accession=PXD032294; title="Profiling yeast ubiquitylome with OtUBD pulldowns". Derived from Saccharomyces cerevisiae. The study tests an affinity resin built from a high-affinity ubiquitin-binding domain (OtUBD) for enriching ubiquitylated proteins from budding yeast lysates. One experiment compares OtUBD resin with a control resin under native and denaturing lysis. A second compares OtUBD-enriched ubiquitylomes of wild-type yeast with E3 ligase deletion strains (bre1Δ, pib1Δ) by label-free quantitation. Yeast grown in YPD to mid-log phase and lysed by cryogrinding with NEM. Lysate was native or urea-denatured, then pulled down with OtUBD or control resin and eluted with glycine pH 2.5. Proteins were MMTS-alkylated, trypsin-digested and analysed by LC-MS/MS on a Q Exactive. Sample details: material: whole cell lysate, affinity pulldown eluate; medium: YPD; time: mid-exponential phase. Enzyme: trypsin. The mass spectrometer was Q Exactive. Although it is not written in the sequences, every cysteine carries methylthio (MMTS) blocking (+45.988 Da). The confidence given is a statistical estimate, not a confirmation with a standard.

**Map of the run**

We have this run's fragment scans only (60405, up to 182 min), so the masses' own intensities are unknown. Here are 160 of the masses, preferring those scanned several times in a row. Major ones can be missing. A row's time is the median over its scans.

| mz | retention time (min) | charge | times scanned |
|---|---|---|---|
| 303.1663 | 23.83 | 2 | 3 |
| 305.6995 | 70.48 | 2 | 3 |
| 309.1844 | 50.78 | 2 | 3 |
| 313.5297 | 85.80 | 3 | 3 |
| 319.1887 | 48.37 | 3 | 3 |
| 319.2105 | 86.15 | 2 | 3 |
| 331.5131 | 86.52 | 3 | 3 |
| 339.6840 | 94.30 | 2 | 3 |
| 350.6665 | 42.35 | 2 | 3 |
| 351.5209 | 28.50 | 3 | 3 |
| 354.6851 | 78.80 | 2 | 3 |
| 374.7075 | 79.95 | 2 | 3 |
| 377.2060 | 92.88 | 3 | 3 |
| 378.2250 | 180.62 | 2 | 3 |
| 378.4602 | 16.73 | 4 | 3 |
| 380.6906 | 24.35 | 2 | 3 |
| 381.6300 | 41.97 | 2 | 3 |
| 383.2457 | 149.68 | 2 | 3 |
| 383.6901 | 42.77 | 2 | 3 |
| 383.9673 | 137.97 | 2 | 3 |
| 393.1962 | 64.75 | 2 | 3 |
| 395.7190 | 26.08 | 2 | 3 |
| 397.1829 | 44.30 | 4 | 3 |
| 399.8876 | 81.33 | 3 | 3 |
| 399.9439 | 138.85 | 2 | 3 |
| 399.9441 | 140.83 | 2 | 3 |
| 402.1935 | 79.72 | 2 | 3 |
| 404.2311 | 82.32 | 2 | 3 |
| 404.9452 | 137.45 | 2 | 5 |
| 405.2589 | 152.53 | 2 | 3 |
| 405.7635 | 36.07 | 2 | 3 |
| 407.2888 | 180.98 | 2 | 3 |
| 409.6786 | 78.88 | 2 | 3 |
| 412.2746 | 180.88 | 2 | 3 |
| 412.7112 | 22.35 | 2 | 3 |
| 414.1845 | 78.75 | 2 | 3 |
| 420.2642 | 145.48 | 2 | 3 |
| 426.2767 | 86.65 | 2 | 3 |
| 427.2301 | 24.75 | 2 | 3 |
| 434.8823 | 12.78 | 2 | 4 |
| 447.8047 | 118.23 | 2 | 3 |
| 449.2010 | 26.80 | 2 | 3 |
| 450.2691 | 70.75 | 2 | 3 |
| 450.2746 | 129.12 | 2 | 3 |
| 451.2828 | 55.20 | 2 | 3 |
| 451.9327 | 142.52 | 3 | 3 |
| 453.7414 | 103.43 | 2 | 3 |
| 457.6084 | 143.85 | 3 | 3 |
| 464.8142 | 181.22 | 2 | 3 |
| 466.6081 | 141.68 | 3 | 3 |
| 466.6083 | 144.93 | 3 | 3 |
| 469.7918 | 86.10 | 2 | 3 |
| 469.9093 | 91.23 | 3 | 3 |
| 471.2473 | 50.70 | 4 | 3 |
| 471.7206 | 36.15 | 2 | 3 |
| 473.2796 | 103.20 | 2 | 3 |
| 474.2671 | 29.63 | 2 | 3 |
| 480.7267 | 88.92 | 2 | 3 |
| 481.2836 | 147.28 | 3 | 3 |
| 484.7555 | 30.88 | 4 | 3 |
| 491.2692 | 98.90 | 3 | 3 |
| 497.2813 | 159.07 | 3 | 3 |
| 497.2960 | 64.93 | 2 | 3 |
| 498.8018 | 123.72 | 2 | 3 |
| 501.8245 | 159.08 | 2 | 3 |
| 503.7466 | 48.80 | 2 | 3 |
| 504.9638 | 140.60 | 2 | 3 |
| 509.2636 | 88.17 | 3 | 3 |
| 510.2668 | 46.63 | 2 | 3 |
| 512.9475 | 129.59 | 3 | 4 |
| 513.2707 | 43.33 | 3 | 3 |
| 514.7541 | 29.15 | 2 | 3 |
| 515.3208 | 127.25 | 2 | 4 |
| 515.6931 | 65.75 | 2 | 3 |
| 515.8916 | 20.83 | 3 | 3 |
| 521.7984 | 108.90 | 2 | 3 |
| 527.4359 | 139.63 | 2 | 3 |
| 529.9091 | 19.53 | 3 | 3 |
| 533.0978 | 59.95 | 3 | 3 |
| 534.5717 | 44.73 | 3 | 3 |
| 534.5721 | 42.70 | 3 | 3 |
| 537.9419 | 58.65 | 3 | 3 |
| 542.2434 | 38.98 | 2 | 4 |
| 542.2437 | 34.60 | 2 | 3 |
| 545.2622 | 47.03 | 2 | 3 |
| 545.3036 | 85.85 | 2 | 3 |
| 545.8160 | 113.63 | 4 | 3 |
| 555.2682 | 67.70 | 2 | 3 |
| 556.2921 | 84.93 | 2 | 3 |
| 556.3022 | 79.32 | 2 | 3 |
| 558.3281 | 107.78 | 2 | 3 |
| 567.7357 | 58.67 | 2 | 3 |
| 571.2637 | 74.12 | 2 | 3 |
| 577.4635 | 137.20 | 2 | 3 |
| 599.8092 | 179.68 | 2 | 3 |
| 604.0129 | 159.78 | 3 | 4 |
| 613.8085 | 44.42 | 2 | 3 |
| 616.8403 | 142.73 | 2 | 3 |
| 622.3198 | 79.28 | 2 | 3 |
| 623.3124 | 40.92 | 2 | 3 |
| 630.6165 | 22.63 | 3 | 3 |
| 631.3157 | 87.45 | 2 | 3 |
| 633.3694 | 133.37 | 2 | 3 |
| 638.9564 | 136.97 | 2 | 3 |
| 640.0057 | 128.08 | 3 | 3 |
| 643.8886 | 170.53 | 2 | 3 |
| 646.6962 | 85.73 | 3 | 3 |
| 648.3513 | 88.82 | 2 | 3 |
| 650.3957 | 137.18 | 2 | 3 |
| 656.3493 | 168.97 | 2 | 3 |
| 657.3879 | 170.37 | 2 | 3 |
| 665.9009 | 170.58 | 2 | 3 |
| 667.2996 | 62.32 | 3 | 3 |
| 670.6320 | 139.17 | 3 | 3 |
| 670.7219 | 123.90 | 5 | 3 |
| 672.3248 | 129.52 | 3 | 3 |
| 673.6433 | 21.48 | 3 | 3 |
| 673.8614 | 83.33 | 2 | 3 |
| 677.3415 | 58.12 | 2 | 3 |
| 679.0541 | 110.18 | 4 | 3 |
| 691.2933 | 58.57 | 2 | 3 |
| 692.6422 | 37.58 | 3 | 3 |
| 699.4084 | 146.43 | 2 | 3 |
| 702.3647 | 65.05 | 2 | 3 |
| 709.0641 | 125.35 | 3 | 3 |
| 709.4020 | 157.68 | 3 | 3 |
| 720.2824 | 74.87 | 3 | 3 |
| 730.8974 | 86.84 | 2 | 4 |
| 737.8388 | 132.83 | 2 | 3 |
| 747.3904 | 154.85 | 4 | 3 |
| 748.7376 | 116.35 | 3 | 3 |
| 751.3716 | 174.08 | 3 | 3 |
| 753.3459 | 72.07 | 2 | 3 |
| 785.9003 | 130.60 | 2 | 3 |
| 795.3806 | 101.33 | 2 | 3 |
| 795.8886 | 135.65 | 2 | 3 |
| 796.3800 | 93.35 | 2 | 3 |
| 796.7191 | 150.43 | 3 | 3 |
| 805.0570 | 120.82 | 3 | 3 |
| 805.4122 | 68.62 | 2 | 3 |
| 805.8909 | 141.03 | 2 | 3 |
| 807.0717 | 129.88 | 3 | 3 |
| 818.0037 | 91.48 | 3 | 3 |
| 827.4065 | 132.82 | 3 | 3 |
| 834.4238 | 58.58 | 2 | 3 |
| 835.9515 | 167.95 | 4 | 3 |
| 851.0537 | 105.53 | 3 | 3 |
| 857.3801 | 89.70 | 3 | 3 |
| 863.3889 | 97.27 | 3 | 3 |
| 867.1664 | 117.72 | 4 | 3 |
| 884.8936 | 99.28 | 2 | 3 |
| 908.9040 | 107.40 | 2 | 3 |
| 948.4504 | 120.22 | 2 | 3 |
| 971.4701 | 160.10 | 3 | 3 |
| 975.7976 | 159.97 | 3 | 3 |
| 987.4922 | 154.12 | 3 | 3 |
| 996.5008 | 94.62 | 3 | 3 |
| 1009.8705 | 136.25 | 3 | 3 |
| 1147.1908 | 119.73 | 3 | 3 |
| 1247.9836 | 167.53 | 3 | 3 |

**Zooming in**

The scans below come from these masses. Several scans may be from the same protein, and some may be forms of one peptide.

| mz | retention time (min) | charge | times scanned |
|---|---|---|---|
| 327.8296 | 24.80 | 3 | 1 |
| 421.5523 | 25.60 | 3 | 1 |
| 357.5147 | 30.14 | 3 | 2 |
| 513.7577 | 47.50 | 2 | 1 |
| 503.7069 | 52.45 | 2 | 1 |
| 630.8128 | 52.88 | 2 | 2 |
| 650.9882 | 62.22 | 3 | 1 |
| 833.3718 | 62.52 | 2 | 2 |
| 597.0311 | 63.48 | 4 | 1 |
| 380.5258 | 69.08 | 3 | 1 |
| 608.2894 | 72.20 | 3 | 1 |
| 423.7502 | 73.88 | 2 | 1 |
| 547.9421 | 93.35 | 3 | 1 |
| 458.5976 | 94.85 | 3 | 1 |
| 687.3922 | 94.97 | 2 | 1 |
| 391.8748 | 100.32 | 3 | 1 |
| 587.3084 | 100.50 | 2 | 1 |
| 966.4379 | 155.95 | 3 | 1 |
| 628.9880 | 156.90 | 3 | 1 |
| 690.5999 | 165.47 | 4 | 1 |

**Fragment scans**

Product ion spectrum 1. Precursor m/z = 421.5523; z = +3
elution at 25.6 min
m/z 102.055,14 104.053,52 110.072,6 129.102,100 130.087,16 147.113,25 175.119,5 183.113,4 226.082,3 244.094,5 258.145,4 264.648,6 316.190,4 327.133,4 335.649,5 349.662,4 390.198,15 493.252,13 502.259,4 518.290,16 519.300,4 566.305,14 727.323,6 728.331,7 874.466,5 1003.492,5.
Labelled peaks: y1 (147.113); y3 (390.198); y4 (518.290); y5 2+ (316.190); y7 (874.466); y8 (1003.492); y8 2+ (502.259); y9 2+ (566.305); y1-H2O (129.102); y1-NH3 (130.087); y2-H2O (258.145); y8-H2O 2+ (493.252); b6-NH3 (728.331); internal EN-H2O (226.082); internal EN (244.094); immonium E (102.055); immonium M (104.053)
Possible peptides:
* MKENELKNEK (prob. 0.99)

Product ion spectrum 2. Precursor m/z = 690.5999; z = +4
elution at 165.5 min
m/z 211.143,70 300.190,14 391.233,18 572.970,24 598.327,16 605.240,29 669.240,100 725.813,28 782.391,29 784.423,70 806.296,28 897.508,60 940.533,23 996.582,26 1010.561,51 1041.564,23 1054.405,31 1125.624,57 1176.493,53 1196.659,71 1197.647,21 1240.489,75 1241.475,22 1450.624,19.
Labelled peaks: y5 (669.240); y6 (806.296); y8 (1054.405); y9 (1240.489); y11 (1450.624); y11 2+ (725.813); b3 (300.190); b7 (784.423); b8 (897.508); b9 (996.582); b10 (1125.624); b11 (1196.659); y5-CH4SO (605.240); y9-CH4SO (1176.493); internal IP (211.143); internal PIWTFH (782.391)
Possible peptides:
* SVLLSHFLVEAIPIWTFHPM(+15.99)CEK (prob. 0.99)

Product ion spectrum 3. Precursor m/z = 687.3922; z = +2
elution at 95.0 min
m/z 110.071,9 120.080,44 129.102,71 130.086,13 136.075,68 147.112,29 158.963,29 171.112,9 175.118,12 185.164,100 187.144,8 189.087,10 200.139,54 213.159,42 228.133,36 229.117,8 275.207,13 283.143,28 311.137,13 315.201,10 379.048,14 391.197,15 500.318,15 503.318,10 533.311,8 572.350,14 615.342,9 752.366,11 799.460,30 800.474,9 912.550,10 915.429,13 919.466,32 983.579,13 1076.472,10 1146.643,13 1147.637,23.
Labelled peaks: y1 (147.112); y3 (315.201); y5 (500.318); y6 (615.342); y8 (799.460); y9 (912.550); y10 (983.579); y11 (1146.643); b2 (228.133); b3 (391.197); y1-H2O (129.102); y1-NH3 (130.086); a2 (200.139); immonium Y (136.075)
Possible peptides:
* NLYALAIDGKAPK (prob. 0.99)

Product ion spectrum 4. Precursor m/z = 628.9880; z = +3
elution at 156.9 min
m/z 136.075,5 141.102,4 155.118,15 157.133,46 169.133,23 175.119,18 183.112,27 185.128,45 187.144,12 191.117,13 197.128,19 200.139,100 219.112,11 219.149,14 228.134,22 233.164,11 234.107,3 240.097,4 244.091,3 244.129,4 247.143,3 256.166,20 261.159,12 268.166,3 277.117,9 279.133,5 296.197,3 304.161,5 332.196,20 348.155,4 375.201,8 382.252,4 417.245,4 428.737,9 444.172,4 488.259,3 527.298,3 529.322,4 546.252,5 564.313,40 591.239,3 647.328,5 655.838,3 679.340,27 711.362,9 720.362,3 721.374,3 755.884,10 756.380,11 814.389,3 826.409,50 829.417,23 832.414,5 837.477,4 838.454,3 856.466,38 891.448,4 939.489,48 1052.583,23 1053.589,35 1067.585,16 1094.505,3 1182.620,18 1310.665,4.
Labelled peaks: y1 (175.119); y2 (304.161); y3 (417.245); y4 (564.313); y5 (679.340); y6 (826.409); y7 (939.489); y8 (1067.585); y9 (1182.620); y10 (1310.665); y10 2+ (655.838); y11 2+ (720.362); y12 2+ (755.884); y13 2+ (829.417); b2 (228.134); b3 (375.201); y10-NH3 2+ (647.328); y11-H2O 2+ (711.362); a2 (200.139); internal FA-CO (191.117); internal FA (219.112); internal LF-CO (233.164); internal QD (244.091); internal DK (244.129); internal LF (261.159); internal LFA (332.196); internal FAE (348.155); internal AEQD (444.172); y12 2+ isotope (756.380)
Possible peptides:
* NLFAEQDKLFDFIER (prob. 0.99)

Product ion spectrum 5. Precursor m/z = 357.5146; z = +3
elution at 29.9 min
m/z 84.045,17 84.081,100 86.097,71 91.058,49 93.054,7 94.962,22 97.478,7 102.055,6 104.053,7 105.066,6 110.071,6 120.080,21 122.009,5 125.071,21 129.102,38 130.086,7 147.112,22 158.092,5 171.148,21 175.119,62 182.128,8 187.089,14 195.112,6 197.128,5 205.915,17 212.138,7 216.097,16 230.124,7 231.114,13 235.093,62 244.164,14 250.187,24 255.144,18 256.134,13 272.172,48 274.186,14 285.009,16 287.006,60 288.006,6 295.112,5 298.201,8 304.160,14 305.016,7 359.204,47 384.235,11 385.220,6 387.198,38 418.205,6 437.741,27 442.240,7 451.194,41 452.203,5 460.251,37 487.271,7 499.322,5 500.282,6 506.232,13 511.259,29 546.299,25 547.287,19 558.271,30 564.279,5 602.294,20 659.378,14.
Labelled peaks: y1 (175.119); y2 (272.172); y3 (359.204); y4 (460.251); y5 (547.287); y1-NH3 (158.092); y2-NH3 (255.144); y4-H2O (442.240); b2-CH4SO (212.138); immonium K-NH3 (84.081); immonium M (104.053); immonium F (120.080)
Possible peptides:
* KM(+15.99)FTSTSPR (prob. 0.99)

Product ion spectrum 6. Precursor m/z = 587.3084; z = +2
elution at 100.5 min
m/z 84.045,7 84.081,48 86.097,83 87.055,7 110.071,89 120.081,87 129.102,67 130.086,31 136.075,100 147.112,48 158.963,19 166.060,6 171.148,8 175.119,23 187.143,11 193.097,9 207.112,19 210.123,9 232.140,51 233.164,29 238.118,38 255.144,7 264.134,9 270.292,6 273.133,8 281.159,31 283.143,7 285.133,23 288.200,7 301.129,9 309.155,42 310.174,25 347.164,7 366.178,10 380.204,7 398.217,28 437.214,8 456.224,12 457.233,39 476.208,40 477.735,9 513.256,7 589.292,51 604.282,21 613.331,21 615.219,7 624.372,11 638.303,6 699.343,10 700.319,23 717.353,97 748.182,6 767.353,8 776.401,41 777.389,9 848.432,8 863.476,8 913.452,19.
Labelled peaks: y1 (147.112); y2 (310.174); y5 (613.331); y6 (776.401); y7 (913.452); y7 2+ (457.233); b3 (398.217); y1-H2O (129.102); y1-NH3 (130.086); b3-H2O (380.204); a2 (233.164); internal HY-CO (273.133); internal FH (285.133); internal HY (301.129); immonium K-NH3 (84.081); immonium L/I (86.097); immonium H (110.071); immonium F (120.081); immonium Y (136.075)
Possible peptides:
* LFHYGVFYK (prob. 0.99)

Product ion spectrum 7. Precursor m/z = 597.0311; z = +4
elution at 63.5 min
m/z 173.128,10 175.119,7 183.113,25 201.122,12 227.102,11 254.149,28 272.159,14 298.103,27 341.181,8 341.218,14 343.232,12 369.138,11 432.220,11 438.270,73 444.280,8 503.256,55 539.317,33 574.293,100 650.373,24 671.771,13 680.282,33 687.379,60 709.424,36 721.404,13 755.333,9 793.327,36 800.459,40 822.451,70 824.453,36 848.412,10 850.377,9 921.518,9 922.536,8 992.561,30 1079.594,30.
Labelled peaks: y1 (175.119); y3 (432.220); y4 (503.256); y5 (574.293); y6 (687.379); y7 (800.459); b12 2+ (680.282); b14 2+ (793.327); b12-NH3 2+ (671.771)
Possible peptides:
* (-17.03)-QASEHDHKAEENPELLAAQER (prob. 0.90)

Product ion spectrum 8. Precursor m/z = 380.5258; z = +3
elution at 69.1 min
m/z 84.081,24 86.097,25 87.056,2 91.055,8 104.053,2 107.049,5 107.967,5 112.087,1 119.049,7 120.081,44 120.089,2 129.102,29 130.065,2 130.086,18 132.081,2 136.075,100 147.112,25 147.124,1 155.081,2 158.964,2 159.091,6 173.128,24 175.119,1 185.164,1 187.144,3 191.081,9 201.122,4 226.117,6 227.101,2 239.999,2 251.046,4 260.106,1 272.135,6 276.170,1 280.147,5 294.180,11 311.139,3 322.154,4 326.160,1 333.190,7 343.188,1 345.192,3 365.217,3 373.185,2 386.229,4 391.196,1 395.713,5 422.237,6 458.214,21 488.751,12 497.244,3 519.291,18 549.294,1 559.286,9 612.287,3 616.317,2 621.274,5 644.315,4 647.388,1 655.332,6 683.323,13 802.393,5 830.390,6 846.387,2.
Labelled peaks: y1 (147.112); y2 (294.180); y3 (365.217); y4 (422.237); y5 (519.291); y7 2+ (395.713); y8 2+ (488.751); b4 (621.274); b4 2+ (311.139); b7 (846.387); y1-H2O (129.102); y1-NH3 (130.086); y2-H2O (276.170); a2 (322.154); internal PG (155.081); internal PGA (226.117); internal RD (272.135); internal WR (343.188); internal PGAF (373.185); internal WRD (458.214); immonium K-NH3 (84.081); immonium R-NH3 (112.087); immonium F (120.081); immonium Y (136.075); immonium W (159.091)
Possible peptides:
* YWRDPGAFK (prob. 0.99)

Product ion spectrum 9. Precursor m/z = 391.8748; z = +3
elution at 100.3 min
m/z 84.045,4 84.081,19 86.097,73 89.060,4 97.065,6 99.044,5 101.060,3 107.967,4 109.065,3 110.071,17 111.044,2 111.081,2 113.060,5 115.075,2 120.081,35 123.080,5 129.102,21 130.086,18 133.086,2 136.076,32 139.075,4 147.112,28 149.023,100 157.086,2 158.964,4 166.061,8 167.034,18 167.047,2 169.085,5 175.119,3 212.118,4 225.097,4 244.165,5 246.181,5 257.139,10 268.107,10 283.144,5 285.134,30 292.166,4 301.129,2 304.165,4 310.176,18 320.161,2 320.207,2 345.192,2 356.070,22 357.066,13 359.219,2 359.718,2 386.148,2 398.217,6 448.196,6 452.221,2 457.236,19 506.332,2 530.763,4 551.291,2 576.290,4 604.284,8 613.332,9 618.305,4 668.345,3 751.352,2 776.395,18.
Same neutral mass as scan 6, in a different charge state and at about the same time. The peaks in common include scan 6's b3, y1, y2, y5 and y6.
Labelled peaks: y1 (147.112); y2 (310.176); y5 (613.332); y6 (776.395); y8 2+ (530.763); b3 (398.217); b5 (618.305); y1-H2O (129.102); y1-NH3 (130.086); y2-H2O (292.166); internal FH-CO (257.139); internal FH (285.134); internal HY (301.129); internal GVF (304.165); internal YGV (320.161); internal FHY (448.196); immonium K-NH3 (84.081); immonium L/I (86.097); immonium H (110.071); immonium F (120.081); immonium Y (136.076)
Possible peptides:
* LFHYGVFYK (prob. 0.99)

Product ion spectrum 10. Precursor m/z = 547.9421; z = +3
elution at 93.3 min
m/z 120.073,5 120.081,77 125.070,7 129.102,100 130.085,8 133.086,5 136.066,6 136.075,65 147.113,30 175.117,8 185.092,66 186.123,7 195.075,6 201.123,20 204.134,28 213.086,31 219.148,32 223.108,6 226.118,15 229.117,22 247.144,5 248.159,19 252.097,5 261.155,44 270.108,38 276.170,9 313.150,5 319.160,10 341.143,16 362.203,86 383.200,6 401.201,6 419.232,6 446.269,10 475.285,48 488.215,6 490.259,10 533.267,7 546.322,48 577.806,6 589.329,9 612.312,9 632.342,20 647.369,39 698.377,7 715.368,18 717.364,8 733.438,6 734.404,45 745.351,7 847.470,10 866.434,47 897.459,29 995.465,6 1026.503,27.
Labelled peaks: y1 (147.113); y2 (204.134); y3 (261.155); y4 (362.203); y5 (475.285); y6 (546.322); y7 (647.369); y8 (734.404); y9 (897.459); y10 (1026.503); y11 2+ (577.806); y14 2+ (715.368); b2 (213.086); b3 (270.108); b4 (341.143); b5 (488.215); b7 (745.351); y1-H2O (129.102); y1-NH3 (130.085); y2-H2O (186.123); b2-H2O (195.075); b3-H2O (252.097); a2 (185.092); a4 (313.150); internal PGA (226.118); internal FK (276.170); immonium F (120.081); immonium Y (136.075)
Possible peptides:
* DPGAFKEYSTAITGGK (prob. 0.99)

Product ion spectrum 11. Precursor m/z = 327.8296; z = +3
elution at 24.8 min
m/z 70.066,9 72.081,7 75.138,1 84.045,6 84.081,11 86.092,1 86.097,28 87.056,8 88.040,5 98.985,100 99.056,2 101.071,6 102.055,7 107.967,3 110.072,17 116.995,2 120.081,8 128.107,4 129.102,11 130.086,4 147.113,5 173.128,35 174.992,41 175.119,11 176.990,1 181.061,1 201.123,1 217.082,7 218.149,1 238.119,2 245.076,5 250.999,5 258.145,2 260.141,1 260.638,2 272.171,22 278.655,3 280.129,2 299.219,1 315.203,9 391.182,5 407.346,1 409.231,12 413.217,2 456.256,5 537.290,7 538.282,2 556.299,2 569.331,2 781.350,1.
Labelled peaks: no ion series assigned
Possible peptides: no reliable match

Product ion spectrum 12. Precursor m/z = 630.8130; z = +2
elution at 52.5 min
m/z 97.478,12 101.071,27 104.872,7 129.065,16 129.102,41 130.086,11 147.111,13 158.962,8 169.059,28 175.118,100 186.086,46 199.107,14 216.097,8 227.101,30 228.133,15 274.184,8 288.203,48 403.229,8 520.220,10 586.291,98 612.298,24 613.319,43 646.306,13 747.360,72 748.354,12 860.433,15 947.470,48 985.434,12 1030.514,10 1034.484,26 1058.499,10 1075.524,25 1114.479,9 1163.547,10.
Labelled peaks: y1 (175.118); y2 (288.203); y3 (403.229); y5 (646.306); y6 (747.360); y7 (860.433); y8 (947.470); y9 (1075.524); b2 (186.086); y9-NH3 (1058.499); b2-NH3 (169.059); internal QS (216.097); immonium Q (101.071)
Possible peptides:
* GQQSITNEDLR (prob. 0.99)

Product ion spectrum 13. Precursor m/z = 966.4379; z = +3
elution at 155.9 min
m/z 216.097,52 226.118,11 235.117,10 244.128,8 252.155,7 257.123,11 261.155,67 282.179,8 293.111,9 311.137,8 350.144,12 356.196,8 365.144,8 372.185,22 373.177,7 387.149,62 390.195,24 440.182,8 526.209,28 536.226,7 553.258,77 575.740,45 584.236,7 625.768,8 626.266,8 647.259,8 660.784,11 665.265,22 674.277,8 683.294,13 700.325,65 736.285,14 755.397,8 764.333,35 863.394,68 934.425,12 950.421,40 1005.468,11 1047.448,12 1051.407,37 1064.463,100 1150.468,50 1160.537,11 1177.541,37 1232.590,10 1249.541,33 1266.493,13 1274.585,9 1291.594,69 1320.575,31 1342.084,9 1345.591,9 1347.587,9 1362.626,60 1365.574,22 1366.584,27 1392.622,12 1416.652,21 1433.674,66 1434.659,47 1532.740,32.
Labelled peaks: y2 (261.155); y3 (390.195); y4 (553.258); y5 (700.325); y6 (863.394); y7 (950.421); y8 (1064.463); y9 (1177.541); y10 (1291.594); y11 (1362.626); y12 (1433.674); y13 (1532.740); b2 (216.097); b11 (1266.493); b12 (1365.574); b12 2+ (683.294); y2-NH3 (244.128); y3-H2O (372.185); y3-NH3 (373.177); y4-NH3 (536.226); y8-NH3 (1047.448); y9-NH3 (1160.537); y10-NH3 (1274.585); y11-NH3 (1345.591); y12-NH3 (1416.652); b6-H2O (584.236); b12-H2O 2+ (674.277); internal PH (235.117); internal AAN (257.123); internal YE (293.111); internal YF (311.137); internal DPH (350.144); internal NSY (365.144); internal PSSD (387.149); internal FYE (440.182); internal PHDWE (665.265); internal PHDWEV (764.333); b12 isotope (1366.584)
Possible peptides:
* NTPSSDPHDWEVVAANLNSYFYENK (prob. 0.99)

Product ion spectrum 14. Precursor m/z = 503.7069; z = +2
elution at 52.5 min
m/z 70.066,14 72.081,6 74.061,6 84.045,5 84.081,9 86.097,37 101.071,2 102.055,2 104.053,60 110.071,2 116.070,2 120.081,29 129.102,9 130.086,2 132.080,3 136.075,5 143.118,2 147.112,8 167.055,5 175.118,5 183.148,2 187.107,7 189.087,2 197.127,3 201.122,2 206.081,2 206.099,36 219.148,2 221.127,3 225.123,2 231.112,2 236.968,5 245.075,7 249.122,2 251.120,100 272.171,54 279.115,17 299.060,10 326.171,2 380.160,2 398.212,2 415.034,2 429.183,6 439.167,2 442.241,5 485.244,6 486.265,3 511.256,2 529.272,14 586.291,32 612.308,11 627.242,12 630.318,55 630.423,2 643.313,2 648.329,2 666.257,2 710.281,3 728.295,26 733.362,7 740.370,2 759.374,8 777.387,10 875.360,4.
Labelled peaks: y1 (175.118); y2 (272.171); y3 (439.167); y5 (627.242); y6 (728.295); y7 (875.360); b2 (279.115); b3 (380.160); y4-H3PO4 (442.241); y5-H3PO4 (529.272); y6-H3PO4 (630.318); y6-H2O (710.281); y7-H3PO4 (777.387); y7-H2O 2+ (429.183); a2 (251.120); internal TS (189.087); internal FT-CO (221.127); internal FT-H2O (231.112); internal FT (249.122); immonium P (70.066); immonium T (74.061); immonium M (104.053); immonium F (120.081)
Possible peptides:
* MFTSTS(+79.97)PR (prob. 0.98)

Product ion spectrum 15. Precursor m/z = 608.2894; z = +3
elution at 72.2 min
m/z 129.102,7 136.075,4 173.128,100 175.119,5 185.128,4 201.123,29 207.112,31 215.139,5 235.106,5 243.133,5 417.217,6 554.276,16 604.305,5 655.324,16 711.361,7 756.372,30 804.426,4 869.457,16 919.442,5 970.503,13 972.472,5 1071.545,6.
Labelled peaks: y1 (175.119); y3 (417.217); y4 (554.276); y5 (655.324); y6 (756.372); y7 (869.457); y8 (970.503); y9 (1071.545); b2 (201.123); a2 (173.128); internal SF-CO (207.112); internal TL (215.139); internal SF (235.106)
Possible peptides:
* TVSFSDDTTLTTHQNR (prob. 0.99)

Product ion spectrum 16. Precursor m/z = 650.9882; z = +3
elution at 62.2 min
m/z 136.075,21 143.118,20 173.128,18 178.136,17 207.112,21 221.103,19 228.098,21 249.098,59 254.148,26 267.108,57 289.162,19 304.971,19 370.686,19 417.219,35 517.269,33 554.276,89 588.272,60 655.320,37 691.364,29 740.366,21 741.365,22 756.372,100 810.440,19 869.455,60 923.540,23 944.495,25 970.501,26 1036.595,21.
Compared with scan 15, the neutral mass is about 128.10 Da heavier. Shared peaks include that scan's y3, y4, y5, y6, y7 and y8.
Labelled peaks: y2 (289.162); y3 (417.219); y4 (554.276); y5 (655.320); y6 (756.372); y7 (869.455); y8 (970.501)
Possible peptides:
* KTVSFSDDTTLTTHQNR (prob. 0.90)

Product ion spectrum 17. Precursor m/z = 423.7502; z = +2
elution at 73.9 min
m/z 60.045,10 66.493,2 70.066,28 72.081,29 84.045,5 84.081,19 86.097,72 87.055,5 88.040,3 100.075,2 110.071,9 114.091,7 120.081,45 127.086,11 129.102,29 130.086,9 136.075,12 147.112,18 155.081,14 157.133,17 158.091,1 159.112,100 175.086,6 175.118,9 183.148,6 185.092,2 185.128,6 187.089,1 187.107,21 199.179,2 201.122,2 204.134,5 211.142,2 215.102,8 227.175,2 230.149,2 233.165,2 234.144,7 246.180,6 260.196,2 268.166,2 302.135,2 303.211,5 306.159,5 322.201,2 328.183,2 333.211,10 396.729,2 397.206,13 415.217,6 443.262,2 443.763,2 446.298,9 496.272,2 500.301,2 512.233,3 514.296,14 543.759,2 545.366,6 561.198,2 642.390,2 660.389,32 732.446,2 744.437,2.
Labelled peaks: y1 (147.112); y2 (246.180); y3 (333.211); y4 (446.298); y5 (545.366); y6 (660.389); b2 (187.107); b3 (302.135); y1-H2O (129.102); y1-NH3 (130.086); y6-H2O (642.390); b5-H2O (496.272); a1 (60.045); a2 (159.112); internal LS (201.122); internal VD (215.102); internal DVL (328.183); internal DVLS (415.217); immonium V (72.081); immonium K-NH3 (84.081); immonium L/I (86.097); immonium D (88.040)
Possible peptides:
* SVDVLSVK (prob. 0.99)

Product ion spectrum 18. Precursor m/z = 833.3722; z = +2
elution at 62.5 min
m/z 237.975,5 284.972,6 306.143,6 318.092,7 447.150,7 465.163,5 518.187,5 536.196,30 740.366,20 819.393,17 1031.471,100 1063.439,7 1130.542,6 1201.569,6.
Labelled peaks: y7 (819.393); y9 (1031.471); y10 (1130.542); y11 (1201.569); b3 (318.092); b4 (465.163); b5 (536.196); b4-H2O (447.150); b5-H2O (518.187); internal SFA (306.143)
Possible peptides:
* DDSFAVPDGKDENTR (prob. 0.90)

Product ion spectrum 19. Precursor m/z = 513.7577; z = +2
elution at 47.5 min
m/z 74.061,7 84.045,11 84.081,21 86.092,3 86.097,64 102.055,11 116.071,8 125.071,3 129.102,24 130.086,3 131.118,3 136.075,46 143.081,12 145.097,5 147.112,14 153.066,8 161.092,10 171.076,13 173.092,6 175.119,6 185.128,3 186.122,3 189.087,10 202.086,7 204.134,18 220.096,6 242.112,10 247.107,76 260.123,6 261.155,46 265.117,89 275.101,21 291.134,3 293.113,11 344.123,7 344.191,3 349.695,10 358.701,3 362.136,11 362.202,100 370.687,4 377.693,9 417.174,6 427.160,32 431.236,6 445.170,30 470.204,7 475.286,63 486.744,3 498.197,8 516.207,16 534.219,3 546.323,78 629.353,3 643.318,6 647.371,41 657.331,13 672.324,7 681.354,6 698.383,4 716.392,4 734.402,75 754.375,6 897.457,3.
Against scan 10, the neutral mass is about 615.30 Da lighter. Shared peaks include that scan's y2, y3, y4, y5, y6, y7, y8 and y9.
Labelled peaks: y1 (147.112); y2 (204.134); y3 (261.155); y4 (362.202); y5 (475.286); y6 (546.323); y7 (647.371); y8 (734.402); y9 (897.457); b2 (293.113); y1-H2O (129.102); y1-NH3 (130.086); y2-H2O (186.122); y4-H2O (344.191); y7-H2O (629.353); y8-H2O (716.392); y8-H2O 2+ (358.701); b2-H2O (275.101); b3-H2O (362.136); b5-H2O (534.219); a1 (102.055); a2 (265.117); internal TA-CO (145.097); internal ST-CO (161.092); internal ST-H2O (171.076); internal TA (173.092); internal AI (185.128); internal ST (189.087); internal STA-H2O (242.112); internal STA (260.123); immonium T (74.061); immonium E-H2O (84.045); immonium K-NH3 (84.081); immonium L/I (86.097); immonium Y (136.075)
Possible peptides:
* EYSTAITGGK (prob. 0.99)

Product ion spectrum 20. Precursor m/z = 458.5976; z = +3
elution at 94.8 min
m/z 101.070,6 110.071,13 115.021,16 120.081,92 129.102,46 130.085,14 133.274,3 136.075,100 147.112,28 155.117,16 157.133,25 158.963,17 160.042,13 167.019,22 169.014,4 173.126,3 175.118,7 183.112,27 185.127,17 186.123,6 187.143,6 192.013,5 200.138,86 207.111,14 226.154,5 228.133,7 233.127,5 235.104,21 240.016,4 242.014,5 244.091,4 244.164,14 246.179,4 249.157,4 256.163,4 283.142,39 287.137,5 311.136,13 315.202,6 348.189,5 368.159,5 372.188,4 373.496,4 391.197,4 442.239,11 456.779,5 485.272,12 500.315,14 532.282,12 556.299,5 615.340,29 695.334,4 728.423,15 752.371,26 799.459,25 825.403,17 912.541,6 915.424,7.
Same neutral mass as scan 3, in a different charge state and at about the same time. Recurring here: scan 3's b2, b3, y1, y3, y5, y6, y8 and y9.
Labelled peaks: y1 (147.112); y2 (244.164); y3 (315.202); y5 (500.315); y6 (615.340); y7 (728.423); y8 (799.459); y9 (912.541); y9 2+ (456.779); b2 (228.133); b3 (391.197); y1-H2O (129.102); y1-NH3 (130.085); y2-H2O (226.154); a2 (200.138); internal ALA (256.163); internal LYA (348.189); immonium Y (136.075)
Possible peptides:
* NLYALAIDGKAPK (prob. 0.99)

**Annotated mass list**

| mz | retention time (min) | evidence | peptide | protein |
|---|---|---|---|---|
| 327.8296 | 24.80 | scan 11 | not assigned | - |
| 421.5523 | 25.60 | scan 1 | MKENELKNEK | COS6 (or a close relative) |
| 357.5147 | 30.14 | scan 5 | KM(+15.99)FTSTSPR | DIP5 |
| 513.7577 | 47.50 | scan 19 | EYSTAITGGK | DIP5 |
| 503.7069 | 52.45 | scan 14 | MFTSTS(+79.97)PR | DIP5 |
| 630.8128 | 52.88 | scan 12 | GQQSITNEDLR | SKP2 |
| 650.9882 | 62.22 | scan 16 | KTVSFSDDTTLTTHQNR | GPI11 |
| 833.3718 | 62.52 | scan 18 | DDSFAVPDGKDENTR | DIP5 |
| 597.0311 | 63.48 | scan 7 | (-17.03)-QASEHDHKAEENPELLAAQER | RQT4 |
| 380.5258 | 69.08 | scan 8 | YWRDPGAFK | DIP5 |
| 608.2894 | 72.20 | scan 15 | TVSFSDDTTLTTHQNR | GPI11 |
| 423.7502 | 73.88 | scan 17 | SVDVLSVK | COS6 |
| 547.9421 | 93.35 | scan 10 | DPGAFKEYSTAITGGK | DIP5 |
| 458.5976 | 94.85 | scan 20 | NLYALAIDGKAPK | DIP5 |
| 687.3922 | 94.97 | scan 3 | NLYALAIDGKAPK | DIP5 |
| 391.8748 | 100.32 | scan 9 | LFHYGVFYK | ERG25 |
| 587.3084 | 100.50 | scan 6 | LFHYGVFYK | ERG25 |
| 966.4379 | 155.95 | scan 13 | NTPSSDPHDWEVVAANLNSYFYENK | COS6 |
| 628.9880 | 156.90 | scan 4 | NLFAEQDKLFDFIER | RQT4 |
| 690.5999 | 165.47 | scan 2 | SVLLSHFLVEAIPIWTFHPM(+15.99)CEK | ERG25 |

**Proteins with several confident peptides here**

- Scans 1, 13 and 17: 3 peptides of Protein COS6 (COS6, P53344). These scans cover residues 1-18 and 113-137 of its 381 residues. 1 of the peptides could also come from a close relative.
- Scans 2, 6 and 9: 2 peptides of C-4 methylsterol oxidase ERG25 (ERG25, P53045). These scans cover residues 104-126 and 162-170 of its 309 residues.
- Scans 3, 5, 8, 10, 14, 18, 19 and 20: 7 peptides of Dicarboxylic amino acid permease (DIP5, P53388). These scans cover residues 7-15, 67-81, 262-280 and 403-415 of its 608 residues.
- Scans 4 and 7: 2 peptides of RQC trigger complex subunit RQT4 (RQT4, P36119). These scans cover residues 270-284 and 311-331 of its 530 residues.
- Scans 15 and 16: 2 peptides of Glycosylphosphatidylinositol anchor biosynthesis protein 11 (GPI11, Q06636). These scans cover residues 13-29 of its 219 residues.